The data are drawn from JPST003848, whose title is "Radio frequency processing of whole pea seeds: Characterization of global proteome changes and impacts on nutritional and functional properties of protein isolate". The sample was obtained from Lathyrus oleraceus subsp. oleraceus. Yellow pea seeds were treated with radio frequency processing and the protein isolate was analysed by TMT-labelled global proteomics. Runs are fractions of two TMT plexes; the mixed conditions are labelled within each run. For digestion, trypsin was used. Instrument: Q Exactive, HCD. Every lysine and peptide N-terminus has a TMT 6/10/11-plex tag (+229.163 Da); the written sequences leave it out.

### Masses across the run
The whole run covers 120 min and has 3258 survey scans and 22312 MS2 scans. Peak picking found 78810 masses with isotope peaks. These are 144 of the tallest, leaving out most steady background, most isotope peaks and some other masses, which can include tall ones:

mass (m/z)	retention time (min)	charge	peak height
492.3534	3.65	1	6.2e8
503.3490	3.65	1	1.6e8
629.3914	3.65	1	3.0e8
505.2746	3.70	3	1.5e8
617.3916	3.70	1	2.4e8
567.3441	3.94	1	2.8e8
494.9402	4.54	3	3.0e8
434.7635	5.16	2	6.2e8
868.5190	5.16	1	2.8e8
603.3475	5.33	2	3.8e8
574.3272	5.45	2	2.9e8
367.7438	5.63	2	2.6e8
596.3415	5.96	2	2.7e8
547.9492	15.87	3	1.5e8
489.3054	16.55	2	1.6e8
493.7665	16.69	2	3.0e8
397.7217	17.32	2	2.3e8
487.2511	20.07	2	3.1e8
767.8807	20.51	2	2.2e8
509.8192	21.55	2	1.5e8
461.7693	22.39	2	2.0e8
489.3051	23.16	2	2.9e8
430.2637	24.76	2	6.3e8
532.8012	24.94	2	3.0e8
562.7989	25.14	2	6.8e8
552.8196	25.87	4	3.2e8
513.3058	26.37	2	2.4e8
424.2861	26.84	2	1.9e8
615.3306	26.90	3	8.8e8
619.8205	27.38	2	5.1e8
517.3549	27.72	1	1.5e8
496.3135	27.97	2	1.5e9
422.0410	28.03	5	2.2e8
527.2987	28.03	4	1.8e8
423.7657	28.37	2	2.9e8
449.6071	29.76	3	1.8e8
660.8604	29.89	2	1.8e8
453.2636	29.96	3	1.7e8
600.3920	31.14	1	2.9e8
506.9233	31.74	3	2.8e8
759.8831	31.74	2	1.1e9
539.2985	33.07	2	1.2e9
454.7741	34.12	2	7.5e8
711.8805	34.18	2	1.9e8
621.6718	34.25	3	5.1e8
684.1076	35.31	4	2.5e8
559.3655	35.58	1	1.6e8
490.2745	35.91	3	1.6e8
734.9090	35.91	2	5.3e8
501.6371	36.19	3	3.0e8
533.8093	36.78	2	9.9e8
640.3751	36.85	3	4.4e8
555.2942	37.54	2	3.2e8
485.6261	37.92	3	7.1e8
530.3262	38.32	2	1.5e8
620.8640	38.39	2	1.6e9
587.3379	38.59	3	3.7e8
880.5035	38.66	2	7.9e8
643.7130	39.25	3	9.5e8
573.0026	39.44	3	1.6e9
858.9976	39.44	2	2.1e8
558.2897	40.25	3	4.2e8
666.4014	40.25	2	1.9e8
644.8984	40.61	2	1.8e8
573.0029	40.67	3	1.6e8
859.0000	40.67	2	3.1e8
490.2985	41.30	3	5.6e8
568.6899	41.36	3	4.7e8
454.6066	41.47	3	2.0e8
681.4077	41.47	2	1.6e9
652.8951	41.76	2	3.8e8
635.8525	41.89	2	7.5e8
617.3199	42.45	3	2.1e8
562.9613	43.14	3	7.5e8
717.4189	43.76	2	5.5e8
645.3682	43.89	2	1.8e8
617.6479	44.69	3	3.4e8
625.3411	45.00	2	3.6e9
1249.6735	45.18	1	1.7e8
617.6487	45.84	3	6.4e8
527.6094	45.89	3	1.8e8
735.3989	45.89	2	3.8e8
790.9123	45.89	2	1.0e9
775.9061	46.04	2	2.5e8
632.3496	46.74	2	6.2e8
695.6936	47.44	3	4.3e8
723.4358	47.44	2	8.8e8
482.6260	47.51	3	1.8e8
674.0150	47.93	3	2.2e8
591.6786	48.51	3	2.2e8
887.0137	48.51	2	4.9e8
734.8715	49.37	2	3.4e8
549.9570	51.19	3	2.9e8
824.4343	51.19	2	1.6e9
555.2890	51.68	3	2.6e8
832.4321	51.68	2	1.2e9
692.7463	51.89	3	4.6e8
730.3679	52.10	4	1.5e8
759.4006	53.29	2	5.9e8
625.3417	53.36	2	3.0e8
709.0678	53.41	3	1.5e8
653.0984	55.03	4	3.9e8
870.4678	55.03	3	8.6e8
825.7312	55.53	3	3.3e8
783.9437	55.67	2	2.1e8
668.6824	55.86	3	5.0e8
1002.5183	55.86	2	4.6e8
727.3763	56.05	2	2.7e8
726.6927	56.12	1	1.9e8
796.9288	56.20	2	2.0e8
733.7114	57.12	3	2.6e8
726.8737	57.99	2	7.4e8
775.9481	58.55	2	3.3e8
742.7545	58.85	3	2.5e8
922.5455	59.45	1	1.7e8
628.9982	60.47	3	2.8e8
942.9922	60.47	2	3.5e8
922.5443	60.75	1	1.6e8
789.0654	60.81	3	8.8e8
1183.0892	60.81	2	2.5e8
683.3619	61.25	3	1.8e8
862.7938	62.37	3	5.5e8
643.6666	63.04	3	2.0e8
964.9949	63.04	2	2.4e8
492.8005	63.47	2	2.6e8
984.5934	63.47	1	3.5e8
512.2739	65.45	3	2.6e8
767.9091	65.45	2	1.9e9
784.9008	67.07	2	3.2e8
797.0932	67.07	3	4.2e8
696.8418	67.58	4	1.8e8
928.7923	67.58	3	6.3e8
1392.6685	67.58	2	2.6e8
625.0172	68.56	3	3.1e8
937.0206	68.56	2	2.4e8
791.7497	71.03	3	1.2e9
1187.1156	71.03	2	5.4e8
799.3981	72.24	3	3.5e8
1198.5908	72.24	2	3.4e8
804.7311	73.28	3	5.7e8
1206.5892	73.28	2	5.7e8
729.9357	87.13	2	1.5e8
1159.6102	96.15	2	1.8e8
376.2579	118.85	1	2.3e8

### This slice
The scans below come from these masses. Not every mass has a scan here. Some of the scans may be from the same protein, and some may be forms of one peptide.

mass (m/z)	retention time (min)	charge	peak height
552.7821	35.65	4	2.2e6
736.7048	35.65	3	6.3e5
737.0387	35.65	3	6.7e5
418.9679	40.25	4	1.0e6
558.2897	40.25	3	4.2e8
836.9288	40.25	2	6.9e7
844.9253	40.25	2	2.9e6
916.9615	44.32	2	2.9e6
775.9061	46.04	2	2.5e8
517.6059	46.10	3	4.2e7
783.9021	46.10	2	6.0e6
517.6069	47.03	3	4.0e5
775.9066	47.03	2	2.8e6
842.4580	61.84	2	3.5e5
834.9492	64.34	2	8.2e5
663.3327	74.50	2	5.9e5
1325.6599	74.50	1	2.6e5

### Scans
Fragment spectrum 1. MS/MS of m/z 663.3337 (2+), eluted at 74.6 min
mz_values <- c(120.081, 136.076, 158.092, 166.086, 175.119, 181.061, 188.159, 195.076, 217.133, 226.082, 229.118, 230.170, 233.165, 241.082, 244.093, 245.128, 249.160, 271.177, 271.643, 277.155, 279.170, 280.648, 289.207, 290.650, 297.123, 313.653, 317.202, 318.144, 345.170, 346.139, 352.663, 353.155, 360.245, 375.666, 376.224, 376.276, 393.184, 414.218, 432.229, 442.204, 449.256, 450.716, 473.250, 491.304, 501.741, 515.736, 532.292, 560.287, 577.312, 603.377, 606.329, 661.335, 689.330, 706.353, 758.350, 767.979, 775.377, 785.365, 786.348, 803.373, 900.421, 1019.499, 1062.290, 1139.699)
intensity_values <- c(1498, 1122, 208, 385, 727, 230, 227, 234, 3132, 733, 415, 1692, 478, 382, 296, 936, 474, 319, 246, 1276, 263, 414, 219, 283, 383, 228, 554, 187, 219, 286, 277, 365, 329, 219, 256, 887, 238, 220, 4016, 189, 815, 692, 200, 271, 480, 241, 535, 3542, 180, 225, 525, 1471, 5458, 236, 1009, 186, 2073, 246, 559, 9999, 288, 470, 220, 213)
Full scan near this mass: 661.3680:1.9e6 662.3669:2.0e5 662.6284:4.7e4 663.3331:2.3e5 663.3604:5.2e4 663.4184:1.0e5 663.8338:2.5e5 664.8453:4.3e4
Assigned peaks: 120.081: Imm-F | 166.086: y1 | 217.133: PF-CO internal | 230.170: intact tag | 244.093: DQ internal | 245.128: PF internal | 279.170: y2 | 289.207: a1 | 317.202: b1 | 414.218: b2-H2O | 432.229: b2 | 532.292: a3 | 560.287: b3 | 661.335: a4 | 689.330: b4 | 775.377: a5 | 785.365: b5-H2O | 786.348: b5-NH3 | 803.373: b5 | 900.421: b6
What it could be:
1. SDQENPFIF	high

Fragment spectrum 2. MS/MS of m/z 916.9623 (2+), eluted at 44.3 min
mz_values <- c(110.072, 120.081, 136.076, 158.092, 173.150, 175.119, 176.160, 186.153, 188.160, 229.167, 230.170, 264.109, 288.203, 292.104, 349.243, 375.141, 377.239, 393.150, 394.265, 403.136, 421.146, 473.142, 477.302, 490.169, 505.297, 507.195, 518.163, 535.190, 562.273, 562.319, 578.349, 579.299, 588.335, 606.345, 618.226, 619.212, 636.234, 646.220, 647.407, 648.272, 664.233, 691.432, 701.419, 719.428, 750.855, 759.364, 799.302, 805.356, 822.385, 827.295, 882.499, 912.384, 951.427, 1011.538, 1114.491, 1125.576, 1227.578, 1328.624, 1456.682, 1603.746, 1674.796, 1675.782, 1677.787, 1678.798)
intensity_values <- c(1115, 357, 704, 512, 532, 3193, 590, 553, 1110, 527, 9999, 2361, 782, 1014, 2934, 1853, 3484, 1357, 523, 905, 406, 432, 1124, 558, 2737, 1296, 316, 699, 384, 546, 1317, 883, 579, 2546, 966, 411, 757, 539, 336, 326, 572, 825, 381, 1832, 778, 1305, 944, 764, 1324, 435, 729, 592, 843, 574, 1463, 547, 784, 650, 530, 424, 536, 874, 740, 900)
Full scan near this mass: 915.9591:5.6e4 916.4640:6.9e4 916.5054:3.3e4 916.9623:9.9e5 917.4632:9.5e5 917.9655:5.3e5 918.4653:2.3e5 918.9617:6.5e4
Assigned peaks: 110.072: Imm-H | 120.081: Imm-F | 136.076: Imm-Y | 158.092: y1-NH3 | 175.119: y1 | 230.170: intact tag | 288.203: y2 | 292.104: N(-nh3)GH internal | 349.243: a1 | 377.239: b1 | 421.146: EN(-nh3)GH internal | 477.302: a2 | 505.297: b2 | 562.273: y5-NH3 | 578.349: a3 | 579.299: y5 | 588.335: b3-H2O | 606.345: b3 | 691.432: a4 | 701.419: b4-H2O | 719.428: b4 | 805.356: y7-NH3 | 822.385: y7 | 882.499: b5 | 951.427: y8 | 1011.538: b6 | 1114.491: y9 | 1125.576: b7 | 1227.578: y10 | 1328.624: y11 | 1456.682: y12
What it could be:
1. FQTLYENEN(-nh3)GHIR	medium

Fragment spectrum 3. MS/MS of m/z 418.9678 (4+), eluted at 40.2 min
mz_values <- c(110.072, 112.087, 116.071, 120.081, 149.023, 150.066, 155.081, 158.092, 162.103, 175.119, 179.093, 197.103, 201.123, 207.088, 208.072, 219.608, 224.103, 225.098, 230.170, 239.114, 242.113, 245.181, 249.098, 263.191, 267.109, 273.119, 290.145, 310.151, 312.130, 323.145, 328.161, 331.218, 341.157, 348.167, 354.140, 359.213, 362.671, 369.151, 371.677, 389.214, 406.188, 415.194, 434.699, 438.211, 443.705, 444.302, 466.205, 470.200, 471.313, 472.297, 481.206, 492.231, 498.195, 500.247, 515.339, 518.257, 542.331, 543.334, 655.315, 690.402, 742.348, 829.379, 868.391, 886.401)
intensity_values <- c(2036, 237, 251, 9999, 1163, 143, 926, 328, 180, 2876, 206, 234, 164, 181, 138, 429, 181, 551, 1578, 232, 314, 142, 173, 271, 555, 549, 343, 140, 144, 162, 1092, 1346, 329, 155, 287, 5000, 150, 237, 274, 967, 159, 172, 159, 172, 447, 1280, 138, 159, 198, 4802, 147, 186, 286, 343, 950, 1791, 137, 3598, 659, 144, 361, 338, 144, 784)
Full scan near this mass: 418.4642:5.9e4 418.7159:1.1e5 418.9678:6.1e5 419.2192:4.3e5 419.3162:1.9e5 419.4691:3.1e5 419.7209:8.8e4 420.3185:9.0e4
Assigned peaks: 110.072: Imm-H | 112.087: Imm-R-NH3 | 120.081: Imm-F | 155.081: PG internal | 158.092: y1-NH3 | 175.119: y1 | 197.103: SH-CO internal | 207.088: SH-H2O internal | 224.103: PGS-H2O internal | 225.098: SH internal | 230.170: intact tag | 239.114: HE-CO internal | 242.113: PGS internal | 249.098: HE-H2O internal | 267.109: HE internal | 273.119: y2-NH3 | 290.145: y2 | 312.130: SSH internal | 328.161: y5^2 | 331.218: a1 | 354.140: SHE internal | 359.213: b1 | 362.671: y6-H2O^2 | 369.151: GSSH internal | 371.677: y6^2 | 389.214: y3 | 406.188: y7-H2O^2 | 415.194: y7^2 | 434.699: y8-H2O^2 | 443.705: y8^2 | 444.302: a2 | 466.205: PGSSH internal | 472.297: b2 | 481.206: HEVD internal | 492.231: y9^2 | 500.247: y4-H2O | 515.339: a3 | 518.257: y4 | 543.334: b3 | 655.315: y5 | 690.402: b4 | 742.348: y6 | 829.379: y7 | 868.391: y8-H2O | 886.401: y8
What it could be:
1. ELAFPGSSHEVDR	high

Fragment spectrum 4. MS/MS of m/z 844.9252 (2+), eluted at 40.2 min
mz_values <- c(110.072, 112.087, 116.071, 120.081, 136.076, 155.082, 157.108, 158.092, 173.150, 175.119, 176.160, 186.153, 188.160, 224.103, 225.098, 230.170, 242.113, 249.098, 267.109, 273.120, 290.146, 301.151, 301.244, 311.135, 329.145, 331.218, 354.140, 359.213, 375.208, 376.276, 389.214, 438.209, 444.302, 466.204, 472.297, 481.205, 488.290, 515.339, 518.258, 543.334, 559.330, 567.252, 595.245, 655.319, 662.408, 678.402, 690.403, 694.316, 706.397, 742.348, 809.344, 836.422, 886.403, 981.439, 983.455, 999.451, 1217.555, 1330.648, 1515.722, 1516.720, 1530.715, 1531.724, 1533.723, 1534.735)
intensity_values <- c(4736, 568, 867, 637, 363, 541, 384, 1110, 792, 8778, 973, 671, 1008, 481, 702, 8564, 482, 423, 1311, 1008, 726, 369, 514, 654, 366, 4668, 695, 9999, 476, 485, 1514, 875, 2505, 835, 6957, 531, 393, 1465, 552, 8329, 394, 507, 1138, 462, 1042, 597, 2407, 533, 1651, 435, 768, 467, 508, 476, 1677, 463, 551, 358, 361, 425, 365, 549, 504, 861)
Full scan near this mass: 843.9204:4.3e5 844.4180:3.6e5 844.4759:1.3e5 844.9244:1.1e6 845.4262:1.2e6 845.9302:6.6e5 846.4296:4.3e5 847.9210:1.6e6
Relative to scan 3, this peptide measures about 15.99 Da heavier. The peaks in common include that scan's b4, y1, y2, y3, y4, y5, y6 and y8.
Assigned peaks: 110.072: Imm-H | 112.087: Imm-R-NH3 | 120.081: Imm-F | 157.108: y1-H2O | 158.092: y1-NH3 | 175.119: y1 | 225.098: SH internal | 230.170: intact tag | 249.098: HE-H2O internal | 267.109: HE internal | 273.120: y2-NH3 | 290.146: y2 | 331.218: a1 | 354.140: SHE internal | 359.213: b1 | 389.214: y3 | 444.302: a2 | 472.297: b2 | 481.205: HEVD internal | 515.339: a3 | 518.258: y4 | 543.334: b3 | 655.319: y5 | 662.408: a4 | 690.403: b4 | 742.348: y6 | 886.403: y8 | 981.439: y9-H2O | 999.451: y9 | 1217.555: y11 | 1330.648: y12
What it could be:
1. ELAFP(ox)GSSHEVDR	medium

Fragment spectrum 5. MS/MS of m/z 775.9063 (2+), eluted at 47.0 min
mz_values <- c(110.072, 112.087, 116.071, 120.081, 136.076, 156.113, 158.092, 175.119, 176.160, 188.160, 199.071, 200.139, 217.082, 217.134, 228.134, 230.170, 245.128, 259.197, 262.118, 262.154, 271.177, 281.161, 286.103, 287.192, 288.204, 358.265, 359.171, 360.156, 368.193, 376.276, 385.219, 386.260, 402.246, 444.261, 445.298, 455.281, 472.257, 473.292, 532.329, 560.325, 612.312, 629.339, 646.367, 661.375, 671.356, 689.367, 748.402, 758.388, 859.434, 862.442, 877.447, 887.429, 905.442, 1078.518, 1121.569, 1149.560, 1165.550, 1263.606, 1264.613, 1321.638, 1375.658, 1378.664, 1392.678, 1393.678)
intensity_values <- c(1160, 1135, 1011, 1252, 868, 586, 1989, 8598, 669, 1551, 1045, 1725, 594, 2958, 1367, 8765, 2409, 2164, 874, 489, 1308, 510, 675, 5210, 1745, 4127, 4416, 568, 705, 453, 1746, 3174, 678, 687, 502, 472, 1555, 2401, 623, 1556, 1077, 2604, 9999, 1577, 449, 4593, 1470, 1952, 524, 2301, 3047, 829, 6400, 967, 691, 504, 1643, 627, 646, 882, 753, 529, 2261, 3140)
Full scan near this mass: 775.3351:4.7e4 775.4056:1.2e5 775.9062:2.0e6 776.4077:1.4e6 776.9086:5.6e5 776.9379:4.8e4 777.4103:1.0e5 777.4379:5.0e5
Assigned peaks: 112.087: Imm-R-NH3 | 120.081: Imm-F | 158.092: y1-NH3 | 175.119: y1 | 199.071: SE-H2O internal | 200.139: NL-CO internal | 217.082: SE internal | 217.134: PF-CO internal | 228.134: NL internal | 230.170: intact tag | 245.128: PF internal | 259.197: a1 | 262.118: FN internal | 271.177: y2-NH3 | 287.192: b1 | 288.204: y2 | 358.265: a2 | 359.171: PFN internal | 385.219: y3-NH3 | 386.260: b2 | 402.246: y3 | 445.298: a3 | 455.281: b3-H2O | 472.257: PFNL internal | 473.292: b3 | 532.329: a4 | 560.325: b4 | 629.339: y5-NH3 | 646.367: y5 | 661.375: a5 | 671.356: b5-H2O | 689.367: b5 | 758.388: b6-H2O | 862.442: y7 | 877.447: a7 | 887.429: b7-H2O | 905.442: b7 | 1078.518: y9 | 1121.569: a9 | 1149.560: b9 | 1165.550: y10 | 1263.606: b10 | 1264.613: y11
What it could be:
1. GVSSESEPFNLR	high

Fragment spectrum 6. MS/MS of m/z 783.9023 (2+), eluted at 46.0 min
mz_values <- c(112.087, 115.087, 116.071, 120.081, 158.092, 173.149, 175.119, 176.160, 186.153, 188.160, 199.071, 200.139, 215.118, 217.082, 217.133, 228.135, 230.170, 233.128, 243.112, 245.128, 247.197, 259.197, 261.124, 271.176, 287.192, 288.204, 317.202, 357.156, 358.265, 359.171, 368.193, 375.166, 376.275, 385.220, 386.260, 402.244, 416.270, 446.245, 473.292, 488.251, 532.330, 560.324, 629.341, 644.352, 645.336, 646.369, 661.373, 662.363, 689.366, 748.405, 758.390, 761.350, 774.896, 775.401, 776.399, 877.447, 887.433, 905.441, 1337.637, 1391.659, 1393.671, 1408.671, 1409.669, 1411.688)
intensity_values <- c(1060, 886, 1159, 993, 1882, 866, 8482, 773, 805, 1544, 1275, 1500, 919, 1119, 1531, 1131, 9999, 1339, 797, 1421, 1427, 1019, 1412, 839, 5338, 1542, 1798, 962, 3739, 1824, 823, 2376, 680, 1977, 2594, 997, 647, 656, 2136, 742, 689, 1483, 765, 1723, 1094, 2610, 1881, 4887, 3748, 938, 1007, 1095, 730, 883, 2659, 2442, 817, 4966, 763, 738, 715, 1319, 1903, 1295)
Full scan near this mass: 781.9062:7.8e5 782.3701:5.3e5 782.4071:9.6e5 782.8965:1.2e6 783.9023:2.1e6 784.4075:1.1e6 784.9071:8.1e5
Against scan 5, the neutral mass is about 15.99 Da heavier. Recurring here: scan 5's b2, b3, b4, b5, b7, y1, y2 and y3. Moved by the same mass: scan 5's y5 to 662.363.
Assigned peaks: 112.087: Imm-R-NH3 | 120.081: Imm-F | 158.092: y1-NH3 | 175.119: y1 | 199.071: SE-H2O internal | 200.139: NL-CO internal | 217.082: SE internal | 228.135: NL internal | 230.170: intact tag | 233.128: P(ox)F-CO internal | 259.197: a1 | 261.124: P(ox)F internal | 271.176: y2-NH3 | 287.192: b1 | 288.204: y2 | 358.265: a2 | 375.166: P(ox)FN internal | 385.220: y3-NH3 | 386.260: b2 | 402.244: y3 | 473.292: b3 | 488.251: P(ox)FNL internal | 532.330: a4 | 560.324: b4 | 645.336: y5-NH3 | 661.373: a5 | 662.363: y5 | 689.366: b5 | 748.405: a6 | 758.390: b6-H2O | 774.896: precursor-H2O^2 | 775.401: precursor-H2O^2 13C | 776.399: b6 | 877.447: a7 | 887.433: b7-H2O | 905.441: b7
What it could be:
1. GVSSESEP(ox)FNLR	medium

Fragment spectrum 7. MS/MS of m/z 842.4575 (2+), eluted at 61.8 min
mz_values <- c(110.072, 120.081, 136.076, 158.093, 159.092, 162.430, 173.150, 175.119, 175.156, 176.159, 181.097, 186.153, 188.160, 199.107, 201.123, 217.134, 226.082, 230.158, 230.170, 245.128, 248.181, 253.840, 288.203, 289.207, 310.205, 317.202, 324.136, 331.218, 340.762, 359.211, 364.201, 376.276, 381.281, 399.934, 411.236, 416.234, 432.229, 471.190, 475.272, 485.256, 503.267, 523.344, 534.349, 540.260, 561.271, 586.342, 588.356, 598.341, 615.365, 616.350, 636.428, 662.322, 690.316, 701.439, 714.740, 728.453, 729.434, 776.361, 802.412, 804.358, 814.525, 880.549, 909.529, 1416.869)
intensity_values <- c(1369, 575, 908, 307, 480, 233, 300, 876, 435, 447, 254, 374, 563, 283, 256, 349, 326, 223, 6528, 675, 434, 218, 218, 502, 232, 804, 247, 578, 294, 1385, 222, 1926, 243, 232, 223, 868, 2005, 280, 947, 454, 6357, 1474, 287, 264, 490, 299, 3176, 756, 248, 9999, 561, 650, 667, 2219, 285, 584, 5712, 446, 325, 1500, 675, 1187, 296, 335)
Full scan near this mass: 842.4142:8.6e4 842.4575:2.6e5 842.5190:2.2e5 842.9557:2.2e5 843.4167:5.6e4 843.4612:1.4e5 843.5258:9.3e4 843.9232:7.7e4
Assigned peaks: 120.081: Imm-F | 230.170: intact tag | 289.207: a1 | 317.202: b1 | 376.276: y1 | 432.229: b2 | 523.344: y2 | 561.271: b3 | 636.428: y3 | 662.322: a4 | 690.316: b4 | 776.361: a5 | 804.358: b5 | 880.549: y5
What it could be:
1. SDQ(deam)ENPFIFK	high

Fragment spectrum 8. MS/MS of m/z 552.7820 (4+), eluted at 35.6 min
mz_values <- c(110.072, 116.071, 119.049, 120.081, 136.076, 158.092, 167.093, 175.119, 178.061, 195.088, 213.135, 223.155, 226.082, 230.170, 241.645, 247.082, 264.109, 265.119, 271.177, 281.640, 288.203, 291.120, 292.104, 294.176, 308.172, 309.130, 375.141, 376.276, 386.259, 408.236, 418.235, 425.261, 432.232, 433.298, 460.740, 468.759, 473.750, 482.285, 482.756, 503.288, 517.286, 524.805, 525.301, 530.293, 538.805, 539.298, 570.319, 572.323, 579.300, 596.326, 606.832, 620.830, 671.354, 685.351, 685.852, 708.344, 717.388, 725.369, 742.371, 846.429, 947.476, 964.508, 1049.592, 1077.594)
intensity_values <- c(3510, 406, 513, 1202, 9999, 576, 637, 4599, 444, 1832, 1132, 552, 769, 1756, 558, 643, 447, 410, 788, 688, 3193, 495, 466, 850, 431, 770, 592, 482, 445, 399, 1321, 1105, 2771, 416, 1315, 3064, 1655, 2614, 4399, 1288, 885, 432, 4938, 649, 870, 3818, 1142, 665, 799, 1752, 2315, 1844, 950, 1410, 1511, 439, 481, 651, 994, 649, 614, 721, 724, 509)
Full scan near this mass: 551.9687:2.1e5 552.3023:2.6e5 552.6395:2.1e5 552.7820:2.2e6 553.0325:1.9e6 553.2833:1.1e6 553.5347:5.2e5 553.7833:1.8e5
Assigned peaks: 110.072: Imm-H | 120.081: Imm-F | 136.076: Imm-Y | 158.092: y1-NH3 | 167.093: GH-CO internal | 175.119: y1 | 195.088: GH internal | 213.135: y3^2 | 230.170: intact tag | 241.645: y4^2 | 271.177: y2-NH3 | 288.203: y2 | 294.176: b3^2 | 308.172: GHI internal | 309.130: NGH internal | 408.236: y3-NH3 | 425.261: y3 | 432.232: b5^2 | 473.750: b6-H2O^2 | 482.285: y4 | 482.756: b6^2 | 530.293: b7-H2O^2 | 539.298: b7^2 | 570.319: b3-NH3 | 579.300: y5-NH3 | 596.326: y5 | 620.830: b8^2 | 685.351: b9^2 | 685.852: b9^2 13C | 708.344: y6-NH3 | 717.388: b4-NH3 | 725.369: y6 | 742.371: b10^2 | 846.429: b5-NH3 | 947.476: b6-NH3 | 964.508: b6 | 1049.592: a7 | 1077.594: b7
What it could be:
1. SNRFQ(deam)TLYENENGHIR	fairly high
2. SN(deam)RFQTLYENENGHIR	very low

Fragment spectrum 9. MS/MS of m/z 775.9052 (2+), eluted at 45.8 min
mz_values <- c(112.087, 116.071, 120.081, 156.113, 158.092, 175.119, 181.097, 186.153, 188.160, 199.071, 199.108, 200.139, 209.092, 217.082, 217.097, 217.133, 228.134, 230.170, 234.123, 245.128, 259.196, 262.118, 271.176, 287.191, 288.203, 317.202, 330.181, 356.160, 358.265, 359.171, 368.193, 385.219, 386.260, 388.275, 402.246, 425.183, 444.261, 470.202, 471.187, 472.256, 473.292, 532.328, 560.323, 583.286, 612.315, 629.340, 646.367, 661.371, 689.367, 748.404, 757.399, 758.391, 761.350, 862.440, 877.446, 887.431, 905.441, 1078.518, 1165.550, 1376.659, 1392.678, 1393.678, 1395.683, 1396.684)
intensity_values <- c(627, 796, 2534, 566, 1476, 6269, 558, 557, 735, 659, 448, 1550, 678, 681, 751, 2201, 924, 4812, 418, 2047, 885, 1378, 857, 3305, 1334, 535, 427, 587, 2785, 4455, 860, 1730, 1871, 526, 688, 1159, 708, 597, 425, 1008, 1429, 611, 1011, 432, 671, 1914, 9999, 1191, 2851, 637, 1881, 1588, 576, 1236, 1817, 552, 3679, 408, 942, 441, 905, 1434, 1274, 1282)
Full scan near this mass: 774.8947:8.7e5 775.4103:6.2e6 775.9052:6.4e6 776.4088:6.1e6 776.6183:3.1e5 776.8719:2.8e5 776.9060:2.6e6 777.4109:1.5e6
Same precursor as scan 5. Recurring here: scan 5's b7, y1, y2, y3, y5, y7, y9 and y10.
Assigned peaks: 112.087: Imm-R-NH3 | 120.081: Imm-F | 158.092: y1-NH3 | 175.119: y1 | 199.071: SE-H2O internal | 200.139: NL-CO internal | 217.082: SE internal | 217.133: PF-CO internal | 228.134: NL internal | 230.170: intact tag | 234.123: FN-CO internal | 245.128: PF internal | 259.196: a1 | 262.118: FN internal | 271.176: y2-NH3 | 287.191: b1 | 288.203: y2 | 358.265: a2 | 359.171: PFN internal | 385.219: y3-NH3 | 386.260: b2 | 402.246: y3 | 472.256: PFNL internal | 473.292: b3 | 532.328: a4 | 560.323: b4 | 629.340: y5-NH3 | 646.367: y5 | 661.371: a5 | 689.367: b5 | 757.399: y6-H2O | 758.391: b6-H2O | 862.440: y7 | 877.446: a7 | 887.431: b7-H2O | 905.441: b7 | 1078.518: y9 | 1165.550: y10
What it could be:
1. GVSSESEPFNLR	high

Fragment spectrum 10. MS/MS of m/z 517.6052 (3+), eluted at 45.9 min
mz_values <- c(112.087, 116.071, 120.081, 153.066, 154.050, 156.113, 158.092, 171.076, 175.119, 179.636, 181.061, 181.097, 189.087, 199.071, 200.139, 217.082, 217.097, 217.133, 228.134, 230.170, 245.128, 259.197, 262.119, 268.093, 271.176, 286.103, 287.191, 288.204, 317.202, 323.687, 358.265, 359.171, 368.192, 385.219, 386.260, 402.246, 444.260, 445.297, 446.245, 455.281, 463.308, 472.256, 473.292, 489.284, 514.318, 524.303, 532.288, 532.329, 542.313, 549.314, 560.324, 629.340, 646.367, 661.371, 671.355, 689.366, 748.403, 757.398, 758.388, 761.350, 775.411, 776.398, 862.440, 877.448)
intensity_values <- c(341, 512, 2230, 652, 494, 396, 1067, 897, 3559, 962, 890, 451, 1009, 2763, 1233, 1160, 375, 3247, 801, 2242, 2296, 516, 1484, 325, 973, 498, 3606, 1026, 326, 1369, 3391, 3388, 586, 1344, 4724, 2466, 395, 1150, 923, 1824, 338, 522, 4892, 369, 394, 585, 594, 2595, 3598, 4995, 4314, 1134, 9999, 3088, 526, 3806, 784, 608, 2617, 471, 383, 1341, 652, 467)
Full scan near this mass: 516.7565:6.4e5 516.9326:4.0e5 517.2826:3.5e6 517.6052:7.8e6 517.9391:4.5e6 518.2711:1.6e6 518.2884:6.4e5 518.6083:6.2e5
Same neutral mass as scan 9, in a different charge state and at about the same time. Shared peaks include scan 9's b3, b4, b5, y1, y2, y3, y5 and y7.
Assigned peaks: 112.087: Imm-R-NH3 | 120.081: Imm-F | 158.092: y1-NH3 | 175.119: y1 | 189.087: SE-CO internal | 199.071: SE-H2O internal | 200.139: NL-CO internal | 217.082: SE internal | 217.133: PF-CO internal | 228.134: NL internal | 230.170: intact tag | 245.128: PF internal | 259.197: a1 | 262.119: FN internal | 271.176: y2-NH3 | 287.191: b1 | 288.204: y2 | 323.687: y5^2 | 358.265: a2 | 359.171: PFN internal | 385.219: y3-NH3 | 386.260: b2 | 402.246: y3 | 445.297: a3 | 455.281: b3-H2O | 472.256: PFNL internal | 473.292: b3 | 532.288: y4-NH3 | 532.329: a4 | 542.313: b4-H2O | 549.314: y4 | 560.324: b4 | 629.340: y5-NH3 | 646.367: y5 | 661.371: a5 | 671.355: b5-H2O | 689.366: b5 | 748.403: a6 | 757.398: y6-H2O | 758.388: b6-H2O | 775.411: y6 | 776.398: b6 | 862.440: y7
What it could be:
1. GVSSESEPFNLR	high

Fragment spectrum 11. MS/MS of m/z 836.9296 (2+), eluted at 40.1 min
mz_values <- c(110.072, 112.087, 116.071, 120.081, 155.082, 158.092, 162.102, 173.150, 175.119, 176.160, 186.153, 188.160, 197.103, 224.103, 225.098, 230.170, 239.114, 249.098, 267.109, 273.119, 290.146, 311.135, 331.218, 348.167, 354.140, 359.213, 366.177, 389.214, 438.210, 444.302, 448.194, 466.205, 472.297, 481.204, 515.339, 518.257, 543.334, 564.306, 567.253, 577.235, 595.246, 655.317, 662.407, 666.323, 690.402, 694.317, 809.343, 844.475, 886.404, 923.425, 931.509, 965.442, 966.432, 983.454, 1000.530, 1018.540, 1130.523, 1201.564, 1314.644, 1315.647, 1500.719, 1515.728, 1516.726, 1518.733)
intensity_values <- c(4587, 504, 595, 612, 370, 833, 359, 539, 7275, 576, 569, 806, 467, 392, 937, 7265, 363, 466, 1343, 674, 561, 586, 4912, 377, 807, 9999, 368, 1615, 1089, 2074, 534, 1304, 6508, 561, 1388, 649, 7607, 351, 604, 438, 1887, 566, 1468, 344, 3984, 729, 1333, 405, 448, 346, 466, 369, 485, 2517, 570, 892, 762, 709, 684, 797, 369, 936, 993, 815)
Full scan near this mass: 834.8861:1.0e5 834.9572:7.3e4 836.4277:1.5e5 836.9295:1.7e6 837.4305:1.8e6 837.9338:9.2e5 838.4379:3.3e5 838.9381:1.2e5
Same neutral mass as scan 3, in a different charge state and at about the same time. The peaks in common include scan 3's b3, b4, y1, y2, y3, y4, y5 and y8.
Assigned peaks: 110.072: Imm-H | 112.087: Imm-R-NH3 | 120.081: Imm-F | 155.082: PG internal | 158.092: y1-NH3 | 175.119: y1 | 197.103: SH-CO internal | 225.098: SH internal | 230.170: intact tag | 239.114: HE-CO internal | 249.098: HE-H2O internal | 267.109: HE internal | 273.119: y2-NH3 | 290.146: y2 | 331.218: a1 | 348.167: HEV-H2O internal | 354.140: SHE internal | 359.213: b1 | 366.177: HEV internal | 389.214: y3 | 444.302: a2 | 466.205: PGSSH internal | 472.297: b2 | 481.204: HEVD internal | 515.339: a3 | 518.257: y4 | 543.334: b3 | 595.246: PGSSHE internal | 655.317: y5 | 662.407: a4 | 690.402: b4 | 844.475: b6 | 886.404: y8 | 931.509: b7 | 965.442: y9-H2O | 966.432: y9-NH3 | 983.454: y9 | 1000.530: b8-H2O | 1018.540: b8 | 1130.523: y10 | 1201.564: y11 | 1314.644: y12 | 1315.647: y12 13C
What it could be:
1. ELAFPGSSHEVDR	high

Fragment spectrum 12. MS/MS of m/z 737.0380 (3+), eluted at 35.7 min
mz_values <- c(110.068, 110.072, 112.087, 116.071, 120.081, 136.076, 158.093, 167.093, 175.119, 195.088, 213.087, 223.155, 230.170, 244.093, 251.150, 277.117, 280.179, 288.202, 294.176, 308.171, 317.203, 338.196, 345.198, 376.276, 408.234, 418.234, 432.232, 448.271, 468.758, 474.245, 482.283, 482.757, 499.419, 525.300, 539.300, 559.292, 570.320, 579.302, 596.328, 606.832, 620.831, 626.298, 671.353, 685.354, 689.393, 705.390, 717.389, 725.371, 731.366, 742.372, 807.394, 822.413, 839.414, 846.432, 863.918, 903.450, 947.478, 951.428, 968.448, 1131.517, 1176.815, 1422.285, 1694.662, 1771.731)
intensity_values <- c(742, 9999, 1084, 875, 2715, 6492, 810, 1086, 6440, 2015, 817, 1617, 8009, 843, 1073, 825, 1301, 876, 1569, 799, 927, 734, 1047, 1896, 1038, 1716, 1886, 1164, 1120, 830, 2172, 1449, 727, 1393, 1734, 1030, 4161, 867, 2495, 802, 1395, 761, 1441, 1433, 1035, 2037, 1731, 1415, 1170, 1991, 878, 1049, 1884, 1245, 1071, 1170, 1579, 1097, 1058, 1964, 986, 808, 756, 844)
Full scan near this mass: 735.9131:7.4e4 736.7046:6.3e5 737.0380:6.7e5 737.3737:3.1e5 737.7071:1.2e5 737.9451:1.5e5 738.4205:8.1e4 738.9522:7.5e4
Assigned peaks: 110.072: Imm-H | 112.087: Imm-R-NH3 | 120.081: Imm-F | 136.076: Imm-Y | 158.093: y1-NH3 | 167.093: GH-CO internal | 175.119: y1 | 195.088: GH internal | 223.155: HI-CO internal | 230.170: intact tag | 244.093: EN internal | 251.150: HI internal | 277.117: FQ(deam) internal | 288.202: y2 | 294.176: b3^2 | 308.171: GHI internal | 317.203: b1 | 408.234: y3-NH3 | 432.232: b5^2 | 474.245: b6-NH3^2 | 482.283: y4 | 482.757: b6^2 | 539.300: b7^2 | 570.320: b3-NH3 | 579.302: y5-NH3 | 596.328: y5 | 620.831: b8^2 | 685.354: b9^2 | 717.389: b4-NH3 | 725.371: y6 | 742.372: b10^2 | 839.414: y7 | 846.432: b5-NH3 | 863.918: b12^2 | 947.478: b6-NH3 | 951.428: y8-NH3 | 968.448: y8 | 1131.517: y9
What it could be:
1. SNRFQ(deam)TLYENENGHIR as its M+1 isotope	fairly high

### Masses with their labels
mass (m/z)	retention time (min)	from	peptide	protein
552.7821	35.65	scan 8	SNRFQ(deam)TLYENENGHIR (site uncertain)	vc-2
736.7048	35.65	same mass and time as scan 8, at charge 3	SNRFQ(deam)TLYENENGHIR (site uncertain)	vc-2
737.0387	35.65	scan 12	SNRFQ(deam)TLYENENGHIR as its M+1 isotope	vc-2
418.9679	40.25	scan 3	ELAFPGSSHEVDR	a variant or close relative of vc-2
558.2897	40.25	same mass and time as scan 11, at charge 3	ELAFPGSSHEVDR	a variant or close relative of vc-2
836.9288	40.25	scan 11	ELAFPGSSHEVDR	a variant or close relative of vc-2
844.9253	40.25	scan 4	ELAFP(ox)GSSHEVDR (uncertain)	a variant or close relative of vc-2, if the peptide is right
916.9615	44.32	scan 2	FQTLYENEN(-nh3)GHIR (uncertain)	vc-2, if the peptide is right
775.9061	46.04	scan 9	GVSSESEPFNLR	a variant or close relative of vc-2
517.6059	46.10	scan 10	GVSSESEPFNLR	a variant or close relative of vc-2
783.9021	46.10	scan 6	GVSSESEP(ox)FNLR (uncertain)	a variant or close relative of vc-2, if the peptide is right
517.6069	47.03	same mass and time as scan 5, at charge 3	GVSSESEPFNLR	a variant or close relative of vc-2
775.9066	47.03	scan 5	GVSSESEPFNLR	a variant or close relative of vc-2
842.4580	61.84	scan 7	SDQ(deam)ENPFIFK	vc-2
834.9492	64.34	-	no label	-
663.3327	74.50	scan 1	SDQENPFIF	vc-2
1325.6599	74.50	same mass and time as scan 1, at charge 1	SDQENPFIF	vc-2

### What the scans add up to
- Scans 1, 3, 5, 7, 8, 9, 10, 11 and 12: 5 peptides of Vicilin 47k (vc-2, D3VNE2) or of its close relatives. Scans 2, 4 and 6 may belong here too.